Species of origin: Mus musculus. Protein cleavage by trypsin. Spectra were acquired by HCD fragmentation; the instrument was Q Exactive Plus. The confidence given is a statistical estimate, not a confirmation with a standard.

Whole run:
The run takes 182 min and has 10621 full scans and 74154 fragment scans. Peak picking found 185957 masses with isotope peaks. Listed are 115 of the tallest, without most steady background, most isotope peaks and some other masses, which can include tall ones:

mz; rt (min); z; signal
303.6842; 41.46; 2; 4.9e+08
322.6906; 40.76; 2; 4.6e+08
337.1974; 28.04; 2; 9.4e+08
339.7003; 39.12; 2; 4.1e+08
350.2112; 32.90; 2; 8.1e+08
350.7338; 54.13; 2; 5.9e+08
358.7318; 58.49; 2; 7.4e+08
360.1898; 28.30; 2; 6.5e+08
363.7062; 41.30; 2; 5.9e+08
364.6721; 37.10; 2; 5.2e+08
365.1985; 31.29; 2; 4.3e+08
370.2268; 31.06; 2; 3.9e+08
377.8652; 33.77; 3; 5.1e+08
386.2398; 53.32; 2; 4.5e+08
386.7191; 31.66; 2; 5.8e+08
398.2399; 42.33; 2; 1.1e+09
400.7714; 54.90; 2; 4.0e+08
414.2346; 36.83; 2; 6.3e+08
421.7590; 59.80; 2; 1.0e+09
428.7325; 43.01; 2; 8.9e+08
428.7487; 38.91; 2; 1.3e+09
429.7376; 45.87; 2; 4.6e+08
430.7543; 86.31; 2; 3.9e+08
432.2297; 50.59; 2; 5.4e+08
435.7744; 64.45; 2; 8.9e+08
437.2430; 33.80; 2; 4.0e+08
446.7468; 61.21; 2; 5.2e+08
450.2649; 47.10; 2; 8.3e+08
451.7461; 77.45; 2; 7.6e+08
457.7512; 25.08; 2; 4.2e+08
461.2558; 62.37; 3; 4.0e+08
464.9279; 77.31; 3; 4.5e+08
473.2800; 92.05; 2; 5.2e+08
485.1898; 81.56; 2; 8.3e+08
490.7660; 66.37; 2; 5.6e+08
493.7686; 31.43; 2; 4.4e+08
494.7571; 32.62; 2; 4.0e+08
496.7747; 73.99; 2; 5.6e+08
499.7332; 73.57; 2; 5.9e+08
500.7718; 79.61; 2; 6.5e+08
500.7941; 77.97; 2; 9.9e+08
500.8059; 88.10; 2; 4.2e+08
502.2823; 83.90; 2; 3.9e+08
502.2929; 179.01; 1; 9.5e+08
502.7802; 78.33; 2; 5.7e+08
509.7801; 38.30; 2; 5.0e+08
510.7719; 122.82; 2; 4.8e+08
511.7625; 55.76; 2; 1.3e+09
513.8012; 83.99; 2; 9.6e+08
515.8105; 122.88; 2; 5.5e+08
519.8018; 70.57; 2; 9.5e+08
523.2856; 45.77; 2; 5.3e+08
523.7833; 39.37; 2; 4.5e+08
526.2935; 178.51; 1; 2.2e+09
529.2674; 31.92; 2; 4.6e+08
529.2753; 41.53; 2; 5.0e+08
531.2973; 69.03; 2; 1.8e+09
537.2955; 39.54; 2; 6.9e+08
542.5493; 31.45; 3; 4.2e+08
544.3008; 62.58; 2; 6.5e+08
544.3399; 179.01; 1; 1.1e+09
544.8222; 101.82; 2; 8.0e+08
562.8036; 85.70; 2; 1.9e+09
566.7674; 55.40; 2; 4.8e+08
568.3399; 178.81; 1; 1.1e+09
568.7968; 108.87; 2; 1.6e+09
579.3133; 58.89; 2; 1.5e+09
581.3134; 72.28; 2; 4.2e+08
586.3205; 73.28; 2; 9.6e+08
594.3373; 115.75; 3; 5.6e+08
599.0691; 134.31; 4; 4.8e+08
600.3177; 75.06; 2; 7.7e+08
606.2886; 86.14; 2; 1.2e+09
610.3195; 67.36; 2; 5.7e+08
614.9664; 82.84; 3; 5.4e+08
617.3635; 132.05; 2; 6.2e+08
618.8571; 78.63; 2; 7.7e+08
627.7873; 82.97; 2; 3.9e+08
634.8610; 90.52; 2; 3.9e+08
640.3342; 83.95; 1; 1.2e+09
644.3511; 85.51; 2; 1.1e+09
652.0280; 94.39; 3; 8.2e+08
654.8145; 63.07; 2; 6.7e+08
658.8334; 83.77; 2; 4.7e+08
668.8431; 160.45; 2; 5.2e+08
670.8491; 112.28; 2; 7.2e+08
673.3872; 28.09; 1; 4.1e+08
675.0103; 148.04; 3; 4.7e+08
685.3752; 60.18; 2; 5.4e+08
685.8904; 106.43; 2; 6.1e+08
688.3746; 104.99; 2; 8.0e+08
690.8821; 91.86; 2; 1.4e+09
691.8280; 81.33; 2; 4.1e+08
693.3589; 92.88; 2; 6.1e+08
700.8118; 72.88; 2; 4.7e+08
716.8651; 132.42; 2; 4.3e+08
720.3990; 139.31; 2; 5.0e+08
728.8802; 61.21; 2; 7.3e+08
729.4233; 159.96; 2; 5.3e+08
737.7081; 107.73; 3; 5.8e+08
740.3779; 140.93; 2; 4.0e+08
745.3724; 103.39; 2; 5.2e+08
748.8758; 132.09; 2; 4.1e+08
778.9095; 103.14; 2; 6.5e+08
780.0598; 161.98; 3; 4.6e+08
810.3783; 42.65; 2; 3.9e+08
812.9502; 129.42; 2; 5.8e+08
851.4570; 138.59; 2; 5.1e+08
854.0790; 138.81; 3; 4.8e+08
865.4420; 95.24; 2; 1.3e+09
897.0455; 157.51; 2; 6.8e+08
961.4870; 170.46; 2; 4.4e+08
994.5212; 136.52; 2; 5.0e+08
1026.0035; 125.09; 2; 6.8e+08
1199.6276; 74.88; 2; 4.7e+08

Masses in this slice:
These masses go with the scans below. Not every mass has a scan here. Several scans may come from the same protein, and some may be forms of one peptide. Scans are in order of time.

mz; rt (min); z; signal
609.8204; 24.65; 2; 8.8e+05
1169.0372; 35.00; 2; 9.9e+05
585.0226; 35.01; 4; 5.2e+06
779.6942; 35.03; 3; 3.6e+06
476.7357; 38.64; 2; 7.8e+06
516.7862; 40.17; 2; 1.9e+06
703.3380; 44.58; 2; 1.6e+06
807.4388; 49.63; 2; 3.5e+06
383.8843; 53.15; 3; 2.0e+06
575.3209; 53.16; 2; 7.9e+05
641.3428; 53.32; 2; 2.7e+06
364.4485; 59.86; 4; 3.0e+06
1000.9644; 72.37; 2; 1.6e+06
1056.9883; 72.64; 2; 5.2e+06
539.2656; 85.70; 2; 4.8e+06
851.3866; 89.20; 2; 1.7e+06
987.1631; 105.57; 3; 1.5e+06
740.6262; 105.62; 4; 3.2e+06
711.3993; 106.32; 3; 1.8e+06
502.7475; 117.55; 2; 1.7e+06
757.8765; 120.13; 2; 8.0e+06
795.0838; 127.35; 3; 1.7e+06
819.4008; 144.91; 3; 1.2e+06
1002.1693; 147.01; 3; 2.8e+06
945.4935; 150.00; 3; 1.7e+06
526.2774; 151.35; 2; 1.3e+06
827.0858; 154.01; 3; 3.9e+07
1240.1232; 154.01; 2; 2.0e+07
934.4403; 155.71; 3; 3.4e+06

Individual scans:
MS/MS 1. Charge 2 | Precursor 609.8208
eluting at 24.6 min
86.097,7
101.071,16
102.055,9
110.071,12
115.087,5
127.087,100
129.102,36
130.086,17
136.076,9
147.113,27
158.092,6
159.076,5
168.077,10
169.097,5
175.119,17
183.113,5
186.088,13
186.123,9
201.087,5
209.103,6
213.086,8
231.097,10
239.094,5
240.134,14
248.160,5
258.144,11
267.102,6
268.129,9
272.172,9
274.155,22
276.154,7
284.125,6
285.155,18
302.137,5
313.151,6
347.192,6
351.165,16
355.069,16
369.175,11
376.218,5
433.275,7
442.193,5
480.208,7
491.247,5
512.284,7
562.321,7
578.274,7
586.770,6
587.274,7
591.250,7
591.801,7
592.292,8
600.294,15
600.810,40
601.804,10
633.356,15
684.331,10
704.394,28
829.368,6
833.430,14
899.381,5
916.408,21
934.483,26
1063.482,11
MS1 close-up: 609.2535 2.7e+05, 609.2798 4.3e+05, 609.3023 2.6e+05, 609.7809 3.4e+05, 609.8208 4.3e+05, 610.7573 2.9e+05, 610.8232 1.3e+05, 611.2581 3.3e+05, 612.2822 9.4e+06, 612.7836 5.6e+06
Leading candidate: QGVTEAAEK(cam)TK
Match confidence: leaning, 75%
Competing matches: anything else - doubtful, 25%
Source protein: Beta-synuclein (Sncb, Q91ZZ3) (or a close relative), if the peptide is right
Peak assignments: a1 101.071 | imm(E) 102.055 | y1-H2O 129.102 | y1-NH3 130.086 | y1 147.113 | a2 158.092 | b2-H2O 168.077 | b2 186.088 | int GVT-H2O 240.134 | y2 248.160 | int GVT 258.144 | b3-NH3 268.129 | int TEA-H2O 284.125 | b3 285.155 | int TEA 302.137 | b4-NH3 369.175 | y3 433.275 | y4 562.321 | precursor-H2O^2 600.810 | y5 633.356 | y6 704.394 | y7 833.430 | y8 934.483

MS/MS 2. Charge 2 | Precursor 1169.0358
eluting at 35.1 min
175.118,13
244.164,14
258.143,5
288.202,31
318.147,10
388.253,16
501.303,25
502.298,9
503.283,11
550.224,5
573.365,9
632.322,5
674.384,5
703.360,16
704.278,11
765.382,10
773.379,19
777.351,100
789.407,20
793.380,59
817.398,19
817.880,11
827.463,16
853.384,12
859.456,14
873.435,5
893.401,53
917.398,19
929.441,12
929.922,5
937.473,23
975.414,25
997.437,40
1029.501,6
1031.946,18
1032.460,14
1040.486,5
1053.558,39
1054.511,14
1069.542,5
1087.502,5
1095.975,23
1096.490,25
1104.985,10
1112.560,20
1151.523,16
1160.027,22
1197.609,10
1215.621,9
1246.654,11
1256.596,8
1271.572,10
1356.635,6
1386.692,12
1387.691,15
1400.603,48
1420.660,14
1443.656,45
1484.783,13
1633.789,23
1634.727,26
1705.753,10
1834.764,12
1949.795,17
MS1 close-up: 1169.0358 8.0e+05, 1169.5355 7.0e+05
Leading candidate: TQSSGQDGRPQEEPHAEDLQK
Match confidence: confident, 99%
Source protein: Phosphatidylinositol 4-phosphate 5-kinase type-1 gamma (Pip5k1c, O70161)
Peak assignments: y2-NH3 258.143 | y3 388.253 | y4 503.283 | int PHAED 550.224 | y5 632.322 | y6 703.360 | b7 704.278 | y14^2 817.398 | b16^2 853.384 | b9 917.398 | y16-H2O^2 929.922 | y8 937.473 | b18^2 975.414 | b10-NH3 997.437 | b19^2 1031.946 | b20^2 1095.975 | precursor-H2O^2 1160.027 | b12 1271.572 | b13 1400.603 | y12 1420.660 | y14 1633.789 | b15 1634.727 | b16 1705.753 | b17 1834.764 | b18 1949.795

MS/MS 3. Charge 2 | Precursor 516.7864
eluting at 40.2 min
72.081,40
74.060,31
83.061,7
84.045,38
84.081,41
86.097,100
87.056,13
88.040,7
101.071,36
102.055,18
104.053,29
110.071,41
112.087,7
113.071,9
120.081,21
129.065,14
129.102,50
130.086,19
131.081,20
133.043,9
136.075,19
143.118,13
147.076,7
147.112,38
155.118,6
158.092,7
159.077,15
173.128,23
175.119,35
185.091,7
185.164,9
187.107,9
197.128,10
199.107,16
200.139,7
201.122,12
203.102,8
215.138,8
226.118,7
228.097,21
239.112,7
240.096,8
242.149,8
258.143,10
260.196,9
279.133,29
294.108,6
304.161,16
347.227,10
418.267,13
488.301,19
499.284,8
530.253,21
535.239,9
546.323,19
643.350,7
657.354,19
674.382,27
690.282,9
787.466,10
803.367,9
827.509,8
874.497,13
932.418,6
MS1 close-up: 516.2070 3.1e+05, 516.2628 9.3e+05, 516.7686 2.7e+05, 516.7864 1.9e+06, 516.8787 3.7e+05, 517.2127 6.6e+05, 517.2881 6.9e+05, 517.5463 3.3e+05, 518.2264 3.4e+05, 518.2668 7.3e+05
Leading candidate: ASSLQQASLK
Match confidence: confident, 99%
Source protein: Stress-70 protein, mitochondrial (Hspa9, P38647)
Peak assignments: imm(Q-NH3) 84.045 | imm(K-NH3) 84.081 | imm(L/I) 86.097 | imm(Q) 101.071 | y1-H2O 129.102 | y1-NH3 130.086 | a2 131.081 | y1 147.112 | b2 159.077 | b3-H2O 228.097 | y2 260.196 | y3 347.227 | y4 418.267 | y5 546.323 | y6-NH3 657.354 | y6 674.382 | y7 787.466 | y8 874.497

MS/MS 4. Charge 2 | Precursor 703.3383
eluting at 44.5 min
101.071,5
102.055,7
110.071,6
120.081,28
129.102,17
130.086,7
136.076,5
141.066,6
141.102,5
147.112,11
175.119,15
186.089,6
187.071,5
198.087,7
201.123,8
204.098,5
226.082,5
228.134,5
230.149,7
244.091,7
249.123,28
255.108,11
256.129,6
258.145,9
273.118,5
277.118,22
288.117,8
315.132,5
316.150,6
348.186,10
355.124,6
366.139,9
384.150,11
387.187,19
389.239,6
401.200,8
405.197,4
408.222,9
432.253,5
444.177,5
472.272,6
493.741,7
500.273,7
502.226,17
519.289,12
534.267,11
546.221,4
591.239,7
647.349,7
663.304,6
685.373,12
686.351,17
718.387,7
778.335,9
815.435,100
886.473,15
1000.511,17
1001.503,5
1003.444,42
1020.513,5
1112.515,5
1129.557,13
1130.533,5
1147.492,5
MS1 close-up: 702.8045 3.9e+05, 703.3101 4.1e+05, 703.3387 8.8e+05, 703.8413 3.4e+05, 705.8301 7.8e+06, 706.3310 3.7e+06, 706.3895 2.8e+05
Leading candidate: FEENAPAQSTGVR
Match confidence: confident, 99%
Source protein: [F-actin]-monooxygenase MICAL3 (Mical3, Q8CJ19)
Peak assignments: imm(Q) 101.071 | imm(E) 102.055 | imm(F) 120.081 | y1 175.119 | int NA 186.089 | int EN-H2O 226.082 | int EN 244.091 | a2 249.123 | int TGV 258.145 | b2 277.118 | int ENA 315.132 | y8^2 408.222 | y4 432.253 | y5 519.289 | b5 591.239 | y6 647.349 | y7 718.387 | y8 815.435 | y9 886.473 | y10 1000.511 | y11 1129.557

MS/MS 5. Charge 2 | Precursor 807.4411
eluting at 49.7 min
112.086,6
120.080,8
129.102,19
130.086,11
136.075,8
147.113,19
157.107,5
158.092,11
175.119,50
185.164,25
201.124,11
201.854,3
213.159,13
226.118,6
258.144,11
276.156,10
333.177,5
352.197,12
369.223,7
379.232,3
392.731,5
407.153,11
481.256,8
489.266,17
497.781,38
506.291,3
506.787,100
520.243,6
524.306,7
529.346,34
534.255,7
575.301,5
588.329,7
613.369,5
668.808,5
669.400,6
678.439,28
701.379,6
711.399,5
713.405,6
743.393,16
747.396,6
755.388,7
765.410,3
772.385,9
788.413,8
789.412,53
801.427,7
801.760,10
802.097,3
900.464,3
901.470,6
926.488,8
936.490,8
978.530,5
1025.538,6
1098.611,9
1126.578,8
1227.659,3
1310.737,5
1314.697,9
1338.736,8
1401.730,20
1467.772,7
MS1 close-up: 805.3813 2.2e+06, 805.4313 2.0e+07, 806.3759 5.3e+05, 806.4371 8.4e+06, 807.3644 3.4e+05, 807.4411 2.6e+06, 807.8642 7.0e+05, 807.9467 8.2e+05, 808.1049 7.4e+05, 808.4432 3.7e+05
Leading candidate: LVSSETQRPQLVEK
Match confidence: fairly confident, 90%
Source protein: Nondiscriminating glutamyl-tRNA synthetase EARS2, mitochondrial (Ears2, Q9CXJ1)
Peak assignments: imm(R-NH3) 112.086 | y1-H2O 129.102 | y1-NH3 130.086 | y1 147.113 | a2 185.164 | b2 213.159 | y2-H2O 258.144 | y2 276.156 | b8 901.470 | y9 1098.611 | b10 1126.578 | y10 1227.659 | a12 1310.737 | y11 1314.697 | b12 1338.736 | y12 1401.730 | b13 1467.772

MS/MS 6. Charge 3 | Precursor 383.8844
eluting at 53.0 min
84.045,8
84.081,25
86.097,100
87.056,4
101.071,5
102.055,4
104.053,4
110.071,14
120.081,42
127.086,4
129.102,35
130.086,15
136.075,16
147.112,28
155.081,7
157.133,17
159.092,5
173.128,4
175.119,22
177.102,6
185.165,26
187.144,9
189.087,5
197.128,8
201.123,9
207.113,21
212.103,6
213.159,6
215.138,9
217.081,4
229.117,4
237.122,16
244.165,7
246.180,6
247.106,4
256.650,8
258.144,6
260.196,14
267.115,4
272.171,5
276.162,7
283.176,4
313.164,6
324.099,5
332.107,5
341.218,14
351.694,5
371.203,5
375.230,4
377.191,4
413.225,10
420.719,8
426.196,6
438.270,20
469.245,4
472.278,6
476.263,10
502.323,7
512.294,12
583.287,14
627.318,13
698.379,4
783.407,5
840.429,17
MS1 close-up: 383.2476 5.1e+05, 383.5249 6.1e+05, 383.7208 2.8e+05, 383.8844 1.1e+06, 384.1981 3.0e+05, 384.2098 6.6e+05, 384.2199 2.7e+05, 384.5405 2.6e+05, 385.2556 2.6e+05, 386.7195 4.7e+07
Leading candidate: VLPGGVDVHTR
Match confidence: confident, 99%
Source protein: Dihydropyrimidinase-related protein 4 (Dpysl4, O35098)
Peak assignments: imm(L/I) 86.097 | imm(H) 110.071 | y1 175.119 | a2 185.165 | y3^2 207.113 | int PGG 212.103 | b2 213.159 | y4^2 256.650 | y2 276.162 | y9^3 313.164 | y3 413.225 | y8^2 420.719 | int PGGVD 426.196 | y9^2 469.245 | y4 512.294 | y5 627.318 | y7 783.407 | y8 840.429

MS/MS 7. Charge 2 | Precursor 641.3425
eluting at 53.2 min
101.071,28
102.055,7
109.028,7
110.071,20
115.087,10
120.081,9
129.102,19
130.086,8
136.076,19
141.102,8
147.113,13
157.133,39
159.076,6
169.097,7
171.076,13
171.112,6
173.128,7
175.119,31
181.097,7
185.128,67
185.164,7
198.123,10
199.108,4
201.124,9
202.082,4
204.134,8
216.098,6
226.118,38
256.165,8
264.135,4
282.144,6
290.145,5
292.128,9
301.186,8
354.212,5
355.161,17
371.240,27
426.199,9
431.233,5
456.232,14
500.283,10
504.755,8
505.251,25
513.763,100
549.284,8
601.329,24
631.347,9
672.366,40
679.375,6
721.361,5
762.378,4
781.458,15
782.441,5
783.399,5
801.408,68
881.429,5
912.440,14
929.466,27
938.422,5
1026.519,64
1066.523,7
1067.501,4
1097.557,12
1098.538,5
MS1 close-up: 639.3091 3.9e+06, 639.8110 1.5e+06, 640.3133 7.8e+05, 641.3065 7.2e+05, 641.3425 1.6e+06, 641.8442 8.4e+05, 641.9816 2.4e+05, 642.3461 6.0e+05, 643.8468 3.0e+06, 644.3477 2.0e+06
Leading candidate: ALAPQEATEPVR
Match confidence: confident, 99%
Source protein: G protein-regulated inducer of neurite outgrowth 1 (Gprin1, Q3UNH4)
Peak assignments: imm(Q) 101.071 | imm(E) 102.055 | int AP-CO 141.102 | a2 157.133 | int AP 169.097 | y1 175.119 | b2 185.128 | int PQ-CO 198.123 | int PQ 226.118 | b3 256.165 | y3-NH3 354.212 | int PQE 355.161 | y3 371.240 | int APQE 426.199 | y8-H2O^2 456.232 | y4 500.283 | y9-H2O^2 504.755 | y9-NH3^2 505.251 | y9^2 513.763 | y10^2 549.284 | y5 601.329 | y6 672.366 | y7-H2O 783.399 | y7 801.408 | y8-NH3 912.440 | y8 929.466 | y9 1026.519 | y10 1097.557

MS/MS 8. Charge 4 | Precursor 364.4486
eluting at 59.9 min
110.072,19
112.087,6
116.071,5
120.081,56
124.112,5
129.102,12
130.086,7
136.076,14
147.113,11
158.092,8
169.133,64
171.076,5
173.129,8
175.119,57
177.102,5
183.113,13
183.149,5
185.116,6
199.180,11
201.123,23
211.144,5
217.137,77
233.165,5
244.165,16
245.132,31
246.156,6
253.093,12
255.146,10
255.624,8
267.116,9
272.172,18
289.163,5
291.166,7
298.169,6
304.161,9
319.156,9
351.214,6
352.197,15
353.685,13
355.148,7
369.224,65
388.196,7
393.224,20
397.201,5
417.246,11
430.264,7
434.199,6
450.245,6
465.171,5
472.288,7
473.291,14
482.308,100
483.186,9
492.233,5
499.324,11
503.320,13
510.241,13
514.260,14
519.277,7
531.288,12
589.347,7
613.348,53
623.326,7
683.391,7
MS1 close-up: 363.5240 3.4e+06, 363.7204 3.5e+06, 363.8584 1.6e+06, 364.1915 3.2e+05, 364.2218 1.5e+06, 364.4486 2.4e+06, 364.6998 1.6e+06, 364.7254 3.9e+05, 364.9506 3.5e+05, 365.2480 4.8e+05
Leading candidate: RHESLTSLNLER
Match confidence: confident, 99%
Source protein: Protein FAM162A (Fam162a, Q9D6U8)
Peak assignments: imm(H) 110.072 | imm(R-NH3) 112.087 | y1-NH3 158.092 | y1 175.119 | b4^2 255.624 | y2 304.161 | b6-H2O^2 353.685 | b7-H2O^2 397.201 | y3 417.246 | b4-H2O 492.233 | b4 510.241 | y4-NH3 514.260 | y4 531.288 | b5 623.326

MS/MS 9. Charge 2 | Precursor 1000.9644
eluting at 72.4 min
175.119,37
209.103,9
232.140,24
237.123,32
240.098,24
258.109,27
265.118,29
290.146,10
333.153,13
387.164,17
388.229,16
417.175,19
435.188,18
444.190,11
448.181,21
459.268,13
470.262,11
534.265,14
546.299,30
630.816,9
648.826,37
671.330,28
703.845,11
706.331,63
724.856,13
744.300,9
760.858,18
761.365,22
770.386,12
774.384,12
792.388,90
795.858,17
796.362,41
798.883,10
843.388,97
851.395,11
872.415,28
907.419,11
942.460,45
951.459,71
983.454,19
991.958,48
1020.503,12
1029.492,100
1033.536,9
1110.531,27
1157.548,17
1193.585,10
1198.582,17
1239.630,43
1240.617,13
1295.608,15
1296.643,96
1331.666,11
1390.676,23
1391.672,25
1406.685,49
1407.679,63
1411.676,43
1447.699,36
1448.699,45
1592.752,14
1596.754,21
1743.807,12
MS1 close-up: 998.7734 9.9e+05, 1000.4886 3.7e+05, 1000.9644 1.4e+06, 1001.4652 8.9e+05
Leading candidate: EQFGQDGPISVHC(cam)SAGVGR
Match confidence: confident, 99%
Source protein: Receptor-type tyrosine-protein phosphatase S (Ptprs, B0V2N1) (or a close relative)
Peak assignments: y1 175.119 | y2 232.140 | b2-H2O 240.098 | b2 258.109 | int QFG 333.153 | b3-H2O 387.164 | y4 388.229 | b4-H2O 444.190 | int FGQD 448.181 | y5 459.268 | y6 546.299 | y13^2 648.826 | y7 706.331 | b7-H2O 744.300 | y15-H2O^2 761.365 | y16^2 798.883 | y8 843.388 | y17^2 872.415 | y9 942.460 | precursor-H2O^2 991.958 | y10 1029.492 | y12 1239.630 | b12 1295.608 | y13 1296.643 | y14 1411.676 | y16 1596.754 | y17 1743.807

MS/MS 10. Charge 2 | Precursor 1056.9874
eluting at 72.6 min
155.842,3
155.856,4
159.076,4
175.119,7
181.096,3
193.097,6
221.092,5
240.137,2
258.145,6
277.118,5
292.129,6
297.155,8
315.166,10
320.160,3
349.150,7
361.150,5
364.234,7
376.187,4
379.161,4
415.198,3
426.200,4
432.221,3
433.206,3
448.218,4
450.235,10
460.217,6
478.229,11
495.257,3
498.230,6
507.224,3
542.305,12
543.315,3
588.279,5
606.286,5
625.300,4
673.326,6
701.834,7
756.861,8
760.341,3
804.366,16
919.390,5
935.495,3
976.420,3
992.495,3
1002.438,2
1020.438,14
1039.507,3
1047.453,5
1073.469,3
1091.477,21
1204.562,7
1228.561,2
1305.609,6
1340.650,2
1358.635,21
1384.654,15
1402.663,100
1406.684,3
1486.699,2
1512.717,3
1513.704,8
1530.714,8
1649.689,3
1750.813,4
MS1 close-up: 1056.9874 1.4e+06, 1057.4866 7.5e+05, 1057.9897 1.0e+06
Leading candidate: EREAEERM(ox)LPTSESSTSR at M+2
Match confidence: leaning, 65%
Competing matches: anything else - doubtful, 35%
Source protein: [F-actin]-monooxygenase MICAL3 (Mical3, Q8CJ19), if the peptide is right
Peak assignments: y1 175.119 | b3 415.198 | y4-H2O 432.221 | y4-NH3 433.206 | y4 450.235 | y11^2 606.286 | y14-H2O^2 804.366 | b8 1047.453 | b11-H2O 1340.650 | b11 1358.635

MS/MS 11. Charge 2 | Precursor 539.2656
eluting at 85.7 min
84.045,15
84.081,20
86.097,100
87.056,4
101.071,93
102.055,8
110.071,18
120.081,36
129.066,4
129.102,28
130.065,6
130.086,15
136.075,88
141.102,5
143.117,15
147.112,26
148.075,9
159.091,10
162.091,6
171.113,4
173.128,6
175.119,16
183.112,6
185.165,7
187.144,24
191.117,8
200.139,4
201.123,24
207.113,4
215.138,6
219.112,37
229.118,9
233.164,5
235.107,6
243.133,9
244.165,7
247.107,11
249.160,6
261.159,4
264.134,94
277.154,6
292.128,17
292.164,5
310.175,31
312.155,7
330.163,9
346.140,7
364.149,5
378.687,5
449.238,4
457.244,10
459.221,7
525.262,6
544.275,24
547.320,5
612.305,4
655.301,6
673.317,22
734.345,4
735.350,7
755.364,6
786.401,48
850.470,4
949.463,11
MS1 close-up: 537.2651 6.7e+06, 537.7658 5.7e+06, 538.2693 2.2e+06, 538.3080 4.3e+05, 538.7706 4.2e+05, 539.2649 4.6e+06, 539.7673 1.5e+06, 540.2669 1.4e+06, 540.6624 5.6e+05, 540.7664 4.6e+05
Leading candidate: (cam)-AYLESFYK
Match confidence: fairly confident, 85%
Competing matches: anything else - doubtful, 15%
Source protein: V-type proton ATPase subunit d 1 (Atp6v0d1, P51863)
Peak assignments: imm(E-H2O) 84.045 | imm(K-NH3) 84.081 | imm(L/I) 86.097 | a1 101.071 | imm(E) 102.055 | imm(F) 120.081 | b1 129.066 | y1-H2O 129.102 | y1-NH3 130.086 | imm(Y) 136.075 | y1 147.112 | int SF-CO 207.113 | int LE-CO 215.138 | int SF 235.107 | int LE 243.133 | int YL-CO 249.160 | a2 264.134 | int YL 277.154 | b2 292.128 | y2-H2O 292.164 | y2 310.175 | int LES-H2O 312.155 | int LES 330.163 | int ESF-H2O 346.140 | int ESF 364.149 | y3 457.244 | y4 544.275 | y5-H2O 655.301 | y5 673.317 | y6 786.401 | y7 949.463

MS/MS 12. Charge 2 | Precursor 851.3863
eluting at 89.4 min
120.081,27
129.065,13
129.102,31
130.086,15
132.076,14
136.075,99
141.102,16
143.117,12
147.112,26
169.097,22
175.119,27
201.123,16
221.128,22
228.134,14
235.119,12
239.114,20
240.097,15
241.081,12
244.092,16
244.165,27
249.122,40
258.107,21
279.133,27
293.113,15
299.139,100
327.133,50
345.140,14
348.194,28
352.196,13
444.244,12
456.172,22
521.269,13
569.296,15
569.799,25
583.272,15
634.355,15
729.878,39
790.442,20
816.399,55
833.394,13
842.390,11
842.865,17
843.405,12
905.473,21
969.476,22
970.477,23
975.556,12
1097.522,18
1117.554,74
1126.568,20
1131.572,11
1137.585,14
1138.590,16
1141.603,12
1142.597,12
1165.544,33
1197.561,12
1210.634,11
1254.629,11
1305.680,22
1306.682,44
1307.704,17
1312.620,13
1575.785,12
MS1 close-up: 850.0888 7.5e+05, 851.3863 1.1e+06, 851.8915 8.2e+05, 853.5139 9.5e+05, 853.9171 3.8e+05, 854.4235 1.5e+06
Leading candidate: QEMFPHDPAEALC(cam)R at M+1
Match confidence: leaning, 65%
Competing matches: anything else - doubtful, 35%
Source protein: Protein phosphatase 1E (Ppm1e, Q80TL0), if the peptide is right
Peak assignments: imm(F) 120.081 | y1 175.119 | b2-H2O 240.097 | b2-NH3 241.081 | b2 258.107 | y10^2 583.272 | y7 816.399 | y10 1165.544 | y11 1312.620

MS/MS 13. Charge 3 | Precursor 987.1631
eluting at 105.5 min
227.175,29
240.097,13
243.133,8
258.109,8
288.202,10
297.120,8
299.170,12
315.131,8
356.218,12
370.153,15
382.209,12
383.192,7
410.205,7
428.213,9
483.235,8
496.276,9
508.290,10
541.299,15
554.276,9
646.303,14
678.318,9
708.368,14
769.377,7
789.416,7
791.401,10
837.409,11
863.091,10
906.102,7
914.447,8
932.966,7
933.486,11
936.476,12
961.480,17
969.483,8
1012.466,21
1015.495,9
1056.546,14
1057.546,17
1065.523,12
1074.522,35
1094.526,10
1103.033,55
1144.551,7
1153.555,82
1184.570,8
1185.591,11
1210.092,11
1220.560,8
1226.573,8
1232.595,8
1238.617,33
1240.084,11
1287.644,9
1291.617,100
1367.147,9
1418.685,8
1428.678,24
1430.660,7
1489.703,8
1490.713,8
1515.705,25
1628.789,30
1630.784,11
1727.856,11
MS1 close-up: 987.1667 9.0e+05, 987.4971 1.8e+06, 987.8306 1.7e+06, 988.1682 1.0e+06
Leading candidate: LLEQGITGPEGHVLSHPEEVEAEAVYR
Match confidence: confident, 99%
Source protein: Dihydropyrimidinase-related protein 4 (Dpysl4, O35098)
Peak assignments: b2 227.175 | int EQ-H2O 240.097 | int LE 243.133 | int EQ 258.109 | int EQG-H2O 297.120 | int QGI 299.170 | int EQG 315.131 | b3 356.218 | y7-H2O^2 410.205 | int LEQG 428.213 | y4 508.290 | b5 541.299 | y6 708.368 | y7 837.409 | y16^2 932.966 | y8 936.476 | y17^2 961.480 | y9 1065.523 | y19^2 1074.522 | y20-NH3^2 1094.526 | y20^2 1103.033 | y21-H2O^2 1144.551 | y21^2 1153.555 | y22^2 1210.092 | y23^2 1238.617 | y11 1291.617 | y25^2 1367.147 | y12 1428.678 | y13 1515.705 | y14 1628.789 | y15 1727.856

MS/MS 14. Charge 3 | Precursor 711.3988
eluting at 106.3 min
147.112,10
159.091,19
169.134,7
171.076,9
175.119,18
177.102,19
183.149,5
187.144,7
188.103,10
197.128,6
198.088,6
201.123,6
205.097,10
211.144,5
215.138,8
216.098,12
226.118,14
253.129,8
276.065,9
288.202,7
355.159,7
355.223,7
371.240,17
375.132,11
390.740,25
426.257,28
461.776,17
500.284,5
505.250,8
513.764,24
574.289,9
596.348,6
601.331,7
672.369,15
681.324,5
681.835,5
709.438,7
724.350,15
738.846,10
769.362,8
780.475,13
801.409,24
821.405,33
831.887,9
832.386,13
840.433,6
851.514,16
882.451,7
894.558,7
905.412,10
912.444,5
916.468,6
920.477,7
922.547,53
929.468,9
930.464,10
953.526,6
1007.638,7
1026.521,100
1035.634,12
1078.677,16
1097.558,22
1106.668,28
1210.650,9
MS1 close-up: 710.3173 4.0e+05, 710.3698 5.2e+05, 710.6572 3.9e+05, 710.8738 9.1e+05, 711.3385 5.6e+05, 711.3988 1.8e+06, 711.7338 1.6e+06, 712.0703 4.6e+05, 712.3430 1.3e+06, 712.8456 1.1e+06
Compared with scan 7, the neutral mass is about 850.50 Da heavier. Shared peaks include scan 7's y4, y5, y6, y7, y8, y9, y9^2 and y10. Shifted by that mass: scan 7's b2 to 1035.634 (b11 here), b3 to 1106.668 (b12 here).
Leading candidate: VRPGSVLAAALAPQEATEPVR
Match confidence: confident, 99%
Source protein: G protein-regulated inducer of neurite outgrowth 1 (Gprin1, Q3UNH4)
Peak assignments: int PV-CO 169.134 | y1 175.119 | int PV 197.128 | int PQ 226.118 | int PQE 355.159 | b7^2 355.223 | y3 371.240 | b8^2 390.740 | b9^2 426.257 | b10^2 461.776 | y4 500.284 | y9-NH3^2 505.250 | y9^2 513.764 | b6 596.348 | y5 601.331 | y6 672.369 | b7 709.438 | b8 780.475 | y7 801.409 | b9 851.514 | a10 894.558 | y8-NH3 912.444 | b10 922.547 | y8 929.468 | y8 M+1 930.464 | a11 1007.638 | y9 1026.521 | b11 1035.634 | a12 1078.677 | y10 1097.558 | b12 1106.668 | y11 1210.650

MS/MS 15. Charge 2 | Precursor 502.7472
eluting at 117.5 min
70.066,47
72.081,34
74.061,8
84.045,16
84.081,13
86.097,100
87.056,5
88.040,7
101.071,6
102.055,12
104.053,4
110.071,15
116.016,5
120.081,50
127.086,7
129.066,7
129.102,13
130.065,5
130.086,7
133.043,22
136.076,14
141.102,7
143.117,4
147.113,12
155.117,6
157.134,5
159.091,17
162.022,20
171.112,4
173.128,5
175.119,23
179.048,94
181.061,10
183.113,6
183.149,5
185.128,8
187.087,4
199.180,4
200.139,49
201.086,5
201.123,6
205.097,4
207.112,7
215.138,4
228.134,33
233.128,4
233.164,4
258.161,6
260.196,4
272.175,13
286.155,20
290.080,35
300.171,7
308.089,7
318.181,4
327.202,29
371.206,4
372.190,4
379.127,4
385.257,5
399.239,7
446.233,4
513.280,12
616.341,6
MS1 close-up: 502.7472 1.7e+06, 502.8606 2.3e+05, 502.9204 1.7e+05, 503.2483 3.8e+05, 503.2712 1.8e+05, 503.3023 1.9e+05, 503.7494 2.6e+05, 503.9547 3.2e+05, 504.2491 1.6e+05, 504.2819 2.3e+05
Leading candidate: NIVWIAEC(cam)
Match confidence: confident, 98%
Source protein: V-type proton ATPase subunit d 1 (Atp6v0d1, P51863) (or a close relative)
Peak assignments: imm(V) 72.081 | imm(E-H2O) 84.045 | imm(L/I) 86.097 | a1 87.056 | imm(E) 102.055 | imm(C(cam)) 133.043 | int IA-CO 157.134 | imm(W) 159.091 | y1 179.048 | int IA 185.128 | a2 200.139 | int AE 201.086 | b2 228.134 | int VW-CO 258.161 | int WI-CO 272.175 | int VW 286.155 | y2-H2O 290.080 | int WI 300.171 | y2 308.089 | b3 327.202 | int WIA 371.206 | y3 379.127 | int IVW 399.239 | b4 513.280

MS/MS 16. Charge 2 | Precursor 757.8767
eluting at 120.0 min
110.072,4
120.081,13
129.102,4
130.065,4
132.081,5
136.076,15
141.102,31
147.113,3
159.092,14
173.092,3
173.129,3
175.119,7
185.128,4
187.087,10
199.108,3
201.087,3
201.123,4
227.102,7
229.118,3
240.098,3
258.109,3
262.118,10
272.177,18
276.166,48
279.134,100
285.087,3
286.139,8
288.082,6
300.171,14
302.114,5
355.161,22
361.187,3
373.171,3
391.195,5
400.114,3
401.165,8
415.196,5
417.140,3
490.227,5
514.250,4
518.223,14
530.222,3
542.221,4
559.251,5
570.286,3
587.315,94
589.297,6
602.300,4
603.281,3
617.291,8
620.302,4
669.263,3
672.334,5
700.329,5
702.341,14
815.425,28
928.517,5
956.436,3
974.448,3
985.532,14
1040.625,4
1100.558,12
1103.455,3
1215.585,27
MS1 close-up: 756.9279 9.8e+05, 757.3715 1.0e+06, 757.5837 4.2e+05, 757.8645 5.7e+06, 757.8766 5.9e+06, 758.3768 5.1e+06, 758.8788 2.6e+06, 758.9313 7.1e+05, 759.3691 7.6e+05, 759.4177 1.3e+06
Leading candidate: LWDDGIIDPVDTR
Match confidence: confident, 99%
Source protein: Methylcrotonoyl-CoA carboxylase beta chain, mitochondrial (Mccc2, Q3ULD5)
Peak assignments: imm(W) 159.092 | y1 175.119 | int ID-CO 201.123 | int ID 229.118 | a2 272.177 | y2 276.166 | int DGI 286.139 | int DDG 288.082 | b2 300.171 | int WD 302.114 | y3 391.195 | int DDGI 401.165 | b3 415.196 | int WDD 417.140 | b4 530.222 | y5-NH3 570.286 | y5 587.315 | a6 672.334 | b6 700.329 | y6 702.341 | y7 815.425 | y8 928.517 | y9 985.532 | y10 1100.558 | y11 1215.585

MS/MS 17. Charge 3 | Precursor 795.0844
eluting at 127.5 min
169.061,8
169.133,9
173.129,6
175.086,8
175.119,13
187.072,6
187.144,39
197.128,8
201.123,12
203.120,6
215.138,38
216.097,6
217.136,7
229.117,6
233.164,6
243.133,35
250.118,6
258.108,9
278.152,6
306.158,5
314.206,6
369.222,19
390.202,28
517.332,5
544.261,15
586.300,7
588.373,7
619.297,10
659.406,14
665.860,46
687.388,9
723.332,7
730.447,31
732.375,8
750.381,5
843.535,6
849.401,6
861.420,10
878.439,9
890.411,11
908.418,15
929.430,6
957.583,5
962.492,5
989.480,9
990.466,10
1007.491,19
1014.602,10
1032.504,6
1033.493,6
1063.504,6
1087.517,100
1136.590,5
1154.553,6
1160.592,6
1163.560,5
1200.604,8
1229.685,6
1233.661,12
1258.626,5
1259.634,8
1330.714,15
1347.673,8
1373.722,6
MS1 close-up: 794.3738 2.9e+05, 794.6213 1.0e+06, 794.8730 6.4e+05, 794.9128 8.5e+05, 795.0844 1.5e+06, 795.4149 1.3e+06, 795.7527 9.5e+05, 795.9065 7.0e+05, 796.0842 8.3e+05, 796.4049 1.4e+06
Leading candidate: EQASH(cam)LGGAVFSGAGNIAAATGLVK
Match confidence: tentative, 40%
Competing matches: (cam)-EQASHLGGAVFSGAGNIAAATGLVK - doubtful, 25%; anything else - doubtful, 35%
Localization is not certain.
Source protein: Beta-synuclein (Sncb, Q91ZZ3), if the peptide is right
Peak assignments, taking the likeliest candidate: int SGA 216.097 | b2 258.108 | y5 517.332 | y6 588.373 | y7 659.406 | b6 723.332 | y8 730.447 | y9 843.535 | b9-H2O 890.411 | b9 908.418 | y10 957.583 | b10-H2O 989.480 | b10-NH3 990.466 | b10 1007.491 | y11 1014.602 | b11 1154.553 | y14 1229.685

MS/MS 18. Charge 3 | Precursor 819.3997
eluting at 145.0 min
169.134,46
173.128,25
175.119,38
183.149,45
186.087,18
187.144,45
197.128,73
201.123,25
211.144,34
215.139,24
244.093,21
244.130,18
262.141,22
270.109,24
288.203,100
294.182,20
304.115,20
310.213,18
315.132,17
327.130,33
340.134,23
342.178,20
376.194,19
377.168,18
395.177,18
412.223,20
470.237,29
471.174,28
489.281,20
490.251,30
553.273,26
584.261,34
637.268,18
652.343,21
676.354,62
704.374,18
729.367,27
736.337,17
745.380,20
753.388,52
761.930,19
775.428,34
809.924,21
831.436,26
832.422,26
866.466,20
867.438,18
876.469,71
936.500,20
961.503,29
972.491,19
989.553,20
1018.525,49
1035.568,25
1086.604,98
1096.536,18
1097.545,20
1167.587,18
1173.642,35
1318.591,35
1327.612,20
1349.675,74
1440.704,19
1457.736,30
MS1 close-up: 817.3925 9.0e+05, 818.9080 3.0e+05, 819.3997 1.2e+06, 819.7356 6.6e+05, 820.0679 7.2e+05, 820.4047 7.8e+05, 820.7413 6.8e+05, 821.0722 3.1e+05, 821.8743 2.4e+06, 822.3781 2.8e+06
Leading candidate: STDYGNFLANEASPLTVSVIDDK
Match confidence: fairly confident, 90%
Source protein: V-type proton ATPase subunit d 1 (Atp6v0d1, P51863)
Peak assignments: y2-H2O 244.130 | y2 262.141 | b3 304.115 | int ANE 315.132 | y3 377.168 | y4 490.251 | y6 676.354 | y7 775.428 | y8 876.469 | y9 989.553 | y10 1086.604 | y11 1173.642

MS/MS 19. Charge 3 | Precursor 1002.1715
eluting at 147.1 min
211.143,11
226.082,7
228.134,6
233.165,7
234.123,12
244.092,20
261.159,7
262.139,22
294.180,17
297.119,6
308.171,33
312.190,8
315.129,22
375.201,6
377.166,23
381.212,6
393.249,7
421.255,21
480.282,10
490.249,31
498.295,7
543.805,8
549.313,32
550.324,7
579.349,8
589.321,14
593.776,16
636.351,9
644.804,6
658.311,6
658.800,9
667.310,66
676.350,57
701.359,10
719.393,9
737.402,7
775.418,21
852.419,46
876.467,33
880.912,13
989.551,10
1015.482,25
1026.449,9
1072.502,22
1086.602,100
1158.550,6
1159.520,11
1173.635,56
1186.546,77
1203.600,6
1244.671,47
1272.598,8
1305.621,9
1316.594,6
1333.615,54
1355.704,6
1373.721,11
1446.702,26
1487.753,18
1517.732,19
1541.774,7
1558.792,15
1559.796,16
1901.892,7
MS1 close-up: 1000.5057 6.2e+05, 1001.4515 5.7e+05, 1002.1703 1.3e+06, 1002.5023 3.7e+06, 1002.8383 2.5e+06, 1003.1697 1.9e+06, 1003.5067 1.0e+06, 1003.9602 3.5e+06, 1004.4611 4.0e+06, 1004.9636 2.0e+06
Leading candidate: (cam)-LHLQSTDYGNFLANEASPLTVSVIDDK
Match confidence: tentative, 40%
Competing matches: LH(cam)LQSTDYGNFLANEASPLTVSVIDDK - doubtful, 35%; anything else - doubtful, 25%
Localization is not certain.
Source protein: V-type proton ATPase subunit d 1 (Atp6v0d1, P51863), if the peptide is right
Peak assignments, taking the likeliest candidate: int PL 211.143 | int NE-H2O 226.082 | int FL-CO 233.165 | int NE 244.092 | int FL 261.159 | y2 262.139 | int PLT-H2O 294.180 | int ANE-H2O 297.119 | b2 308.171 | int PLT 312.190 | int ANE 315.129 | int NFL 375.201 | y3 377.166 | b3 421.255 | y4 490.249 | int PLTVS 498.295 | y10^2 543.805 | b4 549.313 | y5 589.321 | b10^2 593.776 | b5 636.351 | b11-H2O^2 658.311 | b11-NH3^2 658.800 | b11^2 667.310 | y6 676.350 | y7 775.418 | b7 852.419 | y8 876.467 | b15^2 880.912 | y9 989.551 | b8 1015.482 | b9 1072.502 | y10 1086.602 | a10 1158.550 | y11 1173.635 | b10 1186.546 | y12 1244.671 | a11 1305.621 | b11-NH3 1316.594 | b11 1333.615 | y13-H2O 1355.704 | y13 1373.721 | b12 1446.702 | y14 1487.753 | b13 1517.732 | y15-NH3 1541.774 | y15 1558.792 | y15 M+1 1559.796

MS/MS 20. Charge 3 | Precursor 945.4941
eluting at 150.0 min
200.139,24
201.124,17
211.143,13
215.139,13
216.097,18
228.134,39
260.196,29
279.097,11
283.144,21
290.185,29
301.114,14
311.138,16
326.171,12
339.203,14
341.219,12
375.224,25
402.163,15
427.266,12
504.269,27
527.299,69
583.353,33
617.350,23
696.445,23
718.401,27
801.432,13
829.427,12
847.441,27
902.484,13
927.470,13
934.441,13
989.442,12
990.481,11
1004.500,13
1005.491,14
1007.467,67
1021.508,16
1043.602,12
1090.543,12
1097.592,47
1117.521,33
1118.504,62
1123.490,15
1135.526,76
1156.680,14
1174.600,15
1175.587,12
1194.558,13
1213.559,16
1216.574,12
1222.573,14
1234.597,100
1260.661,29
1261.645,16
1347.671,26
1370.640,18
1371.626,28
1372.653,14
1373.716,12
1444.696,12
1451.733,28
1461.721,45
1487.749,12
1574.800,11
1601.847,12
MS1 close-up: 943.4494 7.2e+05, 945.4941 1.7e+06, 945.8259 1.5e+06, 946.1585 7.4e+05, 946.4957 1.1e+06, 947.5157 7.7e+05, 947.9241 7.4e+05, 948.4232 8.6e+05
Leading candidate: (cam)-GLKAGVLSQADYLNLVQC(cam)ETLEDLK
Match confidence: tentative, 60%
Competing matches: GLK(cam)AGVLSQADYLNLVQC(cam)ETLEDLK - doubtful, 5%; anything else - doubtful, 35%
Localization is not certain.
Source protein: V-type proton ATPase subunit d 1 (Atp6v0d1, P51863), if the peptide is right
Peak assignments, taking the likeliest candidate: a2 200.139 | int LS 201.124 | int TL 215.139 | int SQ 216.097 | b2 228.134 | y2 260.196 | int DY 279.097 | b3-NH3 339.203 | int LNL 341.219 | y3 375.224 | int SQAD 402.163 | b4 427.266 | y4 504.269 | b6 583.353 | y5 617.350 | b7 696.445 | y6 718.401 | y7-H2O 829.427 | y7 847.441 | y8 1007.467 | b11 1097.592 | y9-H2O 1117.521 | y9-NH3 1118.504 | y9 1135.526 | y10-H2O 1216.574 | y10 1234.597 | b12 1260.661 | y11 1347.671 | y12-NH3 1444.696 | y12 1461.721 | y13 1574.800

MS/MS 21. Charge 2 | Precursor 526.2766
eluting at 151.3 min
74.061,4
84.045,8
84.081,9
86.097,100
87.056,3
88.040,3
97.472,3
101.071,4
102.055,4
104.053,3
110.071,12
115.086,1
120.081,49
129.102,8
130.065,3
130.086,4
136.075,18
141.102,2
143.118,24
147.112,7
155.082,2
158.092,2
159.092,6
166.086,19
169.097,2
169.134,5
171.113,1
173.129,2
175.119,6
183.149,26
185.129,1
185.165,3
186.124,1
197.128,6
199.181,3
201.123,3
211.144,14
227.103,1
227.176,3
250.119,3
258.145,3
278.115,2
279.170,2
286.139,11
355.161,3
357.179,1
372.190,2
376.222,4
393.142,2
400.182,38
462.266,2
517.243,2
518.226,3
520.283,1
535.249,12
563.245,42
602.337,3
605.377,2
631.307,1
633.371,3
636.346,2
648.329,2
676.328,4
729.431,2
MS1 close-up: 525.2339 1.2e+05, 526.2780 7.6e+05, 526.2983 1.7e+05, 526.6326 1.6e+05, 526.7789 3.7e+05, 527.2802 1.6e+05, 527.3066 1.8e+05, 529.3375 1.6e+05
Leading candidate: (cam)-IDNYIPIF
Match confidence: fairly confident, 90%
Source protein: V-type proton ATPase subunit d 1 (Atp6v0d1, P51863)
Peak assignments: imm(L/I) 86.097 | imm(N) 87.056 | imm(D) 88.040 | imm(F) 120.081 | imm(Y) 136.075 | a1 143.118 | y1 166.086 | b1 171.113 | int IP-CO 183.149 | int IP 211.144 | int NY-CO 250.119 | a2 258.145 | int NY 278.115 | y2 279.170 | b2 286.139 | a3 372.190 | y3 376.222 | int DNY 393.142 | b3 400.182 | a4 535.249 | b4 563.245 | a5 648.329 | b5 676.328

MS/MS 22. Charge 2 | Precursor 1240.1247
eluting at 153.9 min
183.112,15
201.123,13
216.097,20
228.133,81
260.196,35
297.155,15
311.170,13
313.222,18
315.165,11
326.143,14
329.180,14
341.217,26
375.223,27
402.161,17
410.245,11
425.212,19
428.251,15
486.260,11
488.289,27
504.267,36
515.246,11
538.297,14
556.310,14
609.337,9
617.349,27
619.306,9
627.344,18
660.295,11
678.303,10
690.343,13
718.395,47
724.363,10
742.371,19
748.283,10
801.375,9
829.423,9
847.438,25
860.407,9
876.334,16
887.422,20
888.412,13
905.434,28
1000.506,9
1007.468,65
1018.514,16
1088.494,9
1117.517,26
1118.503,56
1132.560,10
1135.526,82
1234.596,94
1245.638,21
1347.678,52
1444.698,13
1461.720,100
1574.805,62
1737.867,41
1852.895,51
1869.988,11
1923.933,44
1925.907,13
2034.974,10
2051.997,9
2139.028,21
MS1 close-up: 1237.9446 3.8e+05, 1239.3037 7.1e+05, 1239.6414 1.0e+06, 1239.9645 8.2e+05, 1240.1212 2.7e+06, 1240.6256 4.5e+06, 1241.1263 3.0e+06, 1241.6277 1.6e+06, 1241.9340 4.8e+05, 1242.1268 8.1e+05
Leading candidate: AGVLSQADYLNLVQC(cam)ETLEDLK
Match confidence: confident, 99%
Source protein: V-type proton ATPase subunit d 1 (Atp6v0d1, P51863)
Peak assignments: int LS-H2O 183.112 | int LS 201.123 | int SQ 216.097 | b3 228.133 | y2 260.196 | int LSQ-H2O 311.170 | a4 313.222 | int LSQ 329.180 | b4 341.217 | y3 375.223 | int SQAD 402.161 | b5 428.251 | y4-H2O 486.260 | y4 504.267 | b6-H2O 538.297 | b6 556.310 | b7-H2O 609.337 | y5 617.349 | b7 627.344 | y6 718.395 | b8-H2O 724.363 | b8 742.371 | y7-H2O 829.423 | y7 847.438 | b9-H2O 887.422 | b9-NH3 888.412 | b9 905.434 | b10-H2O 1000.506 | y8 1007.468 | b10 1018.514 | y9-H2O 1117.517 | y9-NH3 1118.503 | b11 1132.560 | y9 1135.526 | y10 1234.596 | b12 1245.638 | y11 1347.678 | y12-NH3 1444.698 | y12 1461.720 | y13 1574.805 | y14 1737.867 | y15 1852.895 | y16 1923.933 | y17-NH3 2034.974 | y17 2051.997 | y18 2139.028

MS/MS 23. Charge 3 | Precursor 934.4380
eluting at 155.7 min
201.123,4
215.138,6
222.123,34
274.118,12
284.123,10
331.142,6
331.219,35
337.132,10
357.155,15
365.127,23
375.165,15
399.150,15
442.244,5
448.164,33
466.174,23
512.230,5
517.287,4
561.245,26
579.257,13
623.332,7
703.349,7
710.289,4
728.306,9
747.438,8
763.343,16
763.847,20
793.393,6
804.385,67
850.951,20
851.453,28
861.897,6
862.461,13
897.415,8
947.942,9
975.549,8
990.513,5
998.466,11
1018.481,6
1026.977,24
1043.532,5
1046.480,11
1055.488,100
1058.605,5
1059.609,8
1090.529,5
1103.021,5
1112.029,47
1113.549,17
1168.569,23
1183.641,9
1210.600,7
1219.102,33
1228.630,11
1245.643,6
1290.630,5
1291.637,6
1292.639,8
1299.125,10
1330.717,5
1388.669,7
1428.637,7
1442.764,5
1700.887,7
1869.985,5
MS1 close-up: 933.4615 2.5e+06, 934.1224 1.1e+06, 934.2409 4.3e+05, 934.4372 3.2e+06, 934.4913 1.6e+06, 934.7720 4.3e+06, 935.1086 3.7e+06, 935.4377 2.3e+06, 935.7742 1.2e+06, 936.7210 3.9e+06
Leading candidate: (cam)-FC(cam)TLLGGTTADAMC(cam)PILEFEADRR
Match confidence: fairly confident, 85%
Competing matches: anything else - doubtful, 15%
Source protein: V-type proton ATPase subunit d 1 (Atp6v0d1, P51863)
Peak assignments: int TL 215.138 | y2 331.219 | a2 337.132 | b2 365.127 | b3-H2O 448.164 | b3 466.174 | y4 517.287 | b4-H2O 561.245 | b4 579.257 | y10^2 623.332 | y11^2 703.349 | y6 793.393 | y13^2 804.385 | y14^2 861.897 | y15^2 897.415 | y16^2 947.942 | y17^2 998.466 | y18^2 1026.977 | y19-H2O^2 1046.480 | y19^2 1055.488 | y20-H2O^2 1103.021 | y20^2 1112.029 | y21^2 1168.569 | y22^2 1219.102 | y10-NH3 1228.630 | y11-NH3 1388.669

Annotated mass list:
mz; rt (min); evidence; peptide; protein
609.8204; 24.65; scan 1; QGVTEAAEK(cam)TK (uncertain); Sncb (or a close relative), if the peptide is right
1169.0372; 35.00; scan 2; TQSSGQDGRPQEEPHAEDLQK; Pip5k1c
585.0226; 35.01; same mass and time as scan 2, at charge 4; TQSSGQDGRPQEEPHAEDLQK; Pip5k1c
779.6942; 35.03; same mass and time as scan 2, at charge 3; TQSSGQDGRPQEEPHAEDLQK; Pip5k1c
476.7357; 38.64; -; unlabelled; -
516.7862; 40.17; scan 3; ASSLQQASLK; Hspa9
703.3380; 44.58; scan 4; FEENAPAQSTGVR; Mical3
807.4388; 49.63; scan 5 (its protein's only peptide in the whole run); LVSSETQRPQLVEK; Ears2 (rests on one peptide)
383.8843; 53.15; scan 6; VLPGGVDVHTR; Dpysl4
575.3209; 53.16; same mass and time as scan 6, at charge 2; VLPGGVDVHTR; Dpysl4
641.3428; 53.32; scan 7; ALAPQEATEPVR; Gprin1
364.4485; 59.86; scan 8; RHESLTSLNLER; Fam162a
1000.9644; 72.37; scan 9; EQFGQDGPISVHC(cam)SAGVGR; Ptprs (or a close relative)
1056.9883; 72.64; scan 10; EREAEERM(ox)LPTSESSTSR at M+2 (uncertain); Mical3, if the peptide is right
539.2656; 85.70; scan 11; (cam)-AYLESFYK; Atp6v0d1
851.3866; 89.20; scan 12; QEMFPHDPAEALC(cam)R at M+1 (uncertain); Ppm1e, if the peptide is right
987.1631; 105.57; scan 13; LLEQGITGPEGHVLSHPEEVEAEAVYR; Dpysl4
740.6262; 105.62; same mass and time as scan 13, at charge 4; LLEQGITGPEGHVLSHPEEVEAEAVYR; Dpysl4
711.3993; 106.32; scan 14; VRPGSVLAAALAPQEATEPVR; Gprin1
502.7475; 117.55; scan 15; NIVWIAEC(cam); Atp6v0d1 (or a close relative)
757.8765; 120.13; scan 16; LWDDGIIDPVDTR; Mccc2
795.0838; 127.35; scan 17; EQASH(cam)LGGAVFSGAGNIAAATGLVK (only a guess); Sncb, if the peptide is right
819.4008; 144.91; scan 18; STDYGNFLANEASPLTVSVIDDK; Atp6v0d1
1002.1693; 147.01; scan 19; (cam)-LHLQSTDYGNFLANEASPLTVSVIDDK (only a guess); Atp6v0d1, if the peptide is right
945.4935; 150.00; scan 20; (cam)-GLKAGVLSQADYLNLVQC(cam)ETLEDLK (uncertain); Atp6v0d1, if the peptide is right
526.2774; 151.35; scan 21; (cam)-IDNYIPIF; Atp6v0d1
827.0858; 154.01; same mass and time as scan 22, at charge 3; AGVLSQADYLNLVQC(cam)ETLEDLK; Atp6v0d1
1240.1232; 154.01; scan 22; AGVLSQADYLNLVQC(cam)ETLEDLK; Atp6v0d1
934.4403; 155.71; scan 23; (cam)-FC(cam)TLLGGTTADAMC(cam)PILEFEADRR; Atp6v0d1

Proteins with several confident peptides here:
- Scans 6 and 13: 2 peptides of Dihydropyrimidinase-related protein 4 (Dpysl4, O35098). These scans cover residues 65-75 and 212-238 of its 572 residues.
- Scans 7 and 14: 2 peptides of G protein-regulated inducer of neurite outgrowth 1 (Gprin1, Q3UNH4). These scans cover residues 813-833 of its 932 residues.
- Scans 11, 15, 18, 21, 22 and 23: 6 peptides of V-type proton ATPase subunit d 1 (Atp6v0d1, P51863). These scans cover residues 25-46, 51-73, 188-219, 328-335 and 344-351 of its 351 residues. 1 of the peptides could also come from a close relative. Scans 19 and 20 may belong here too.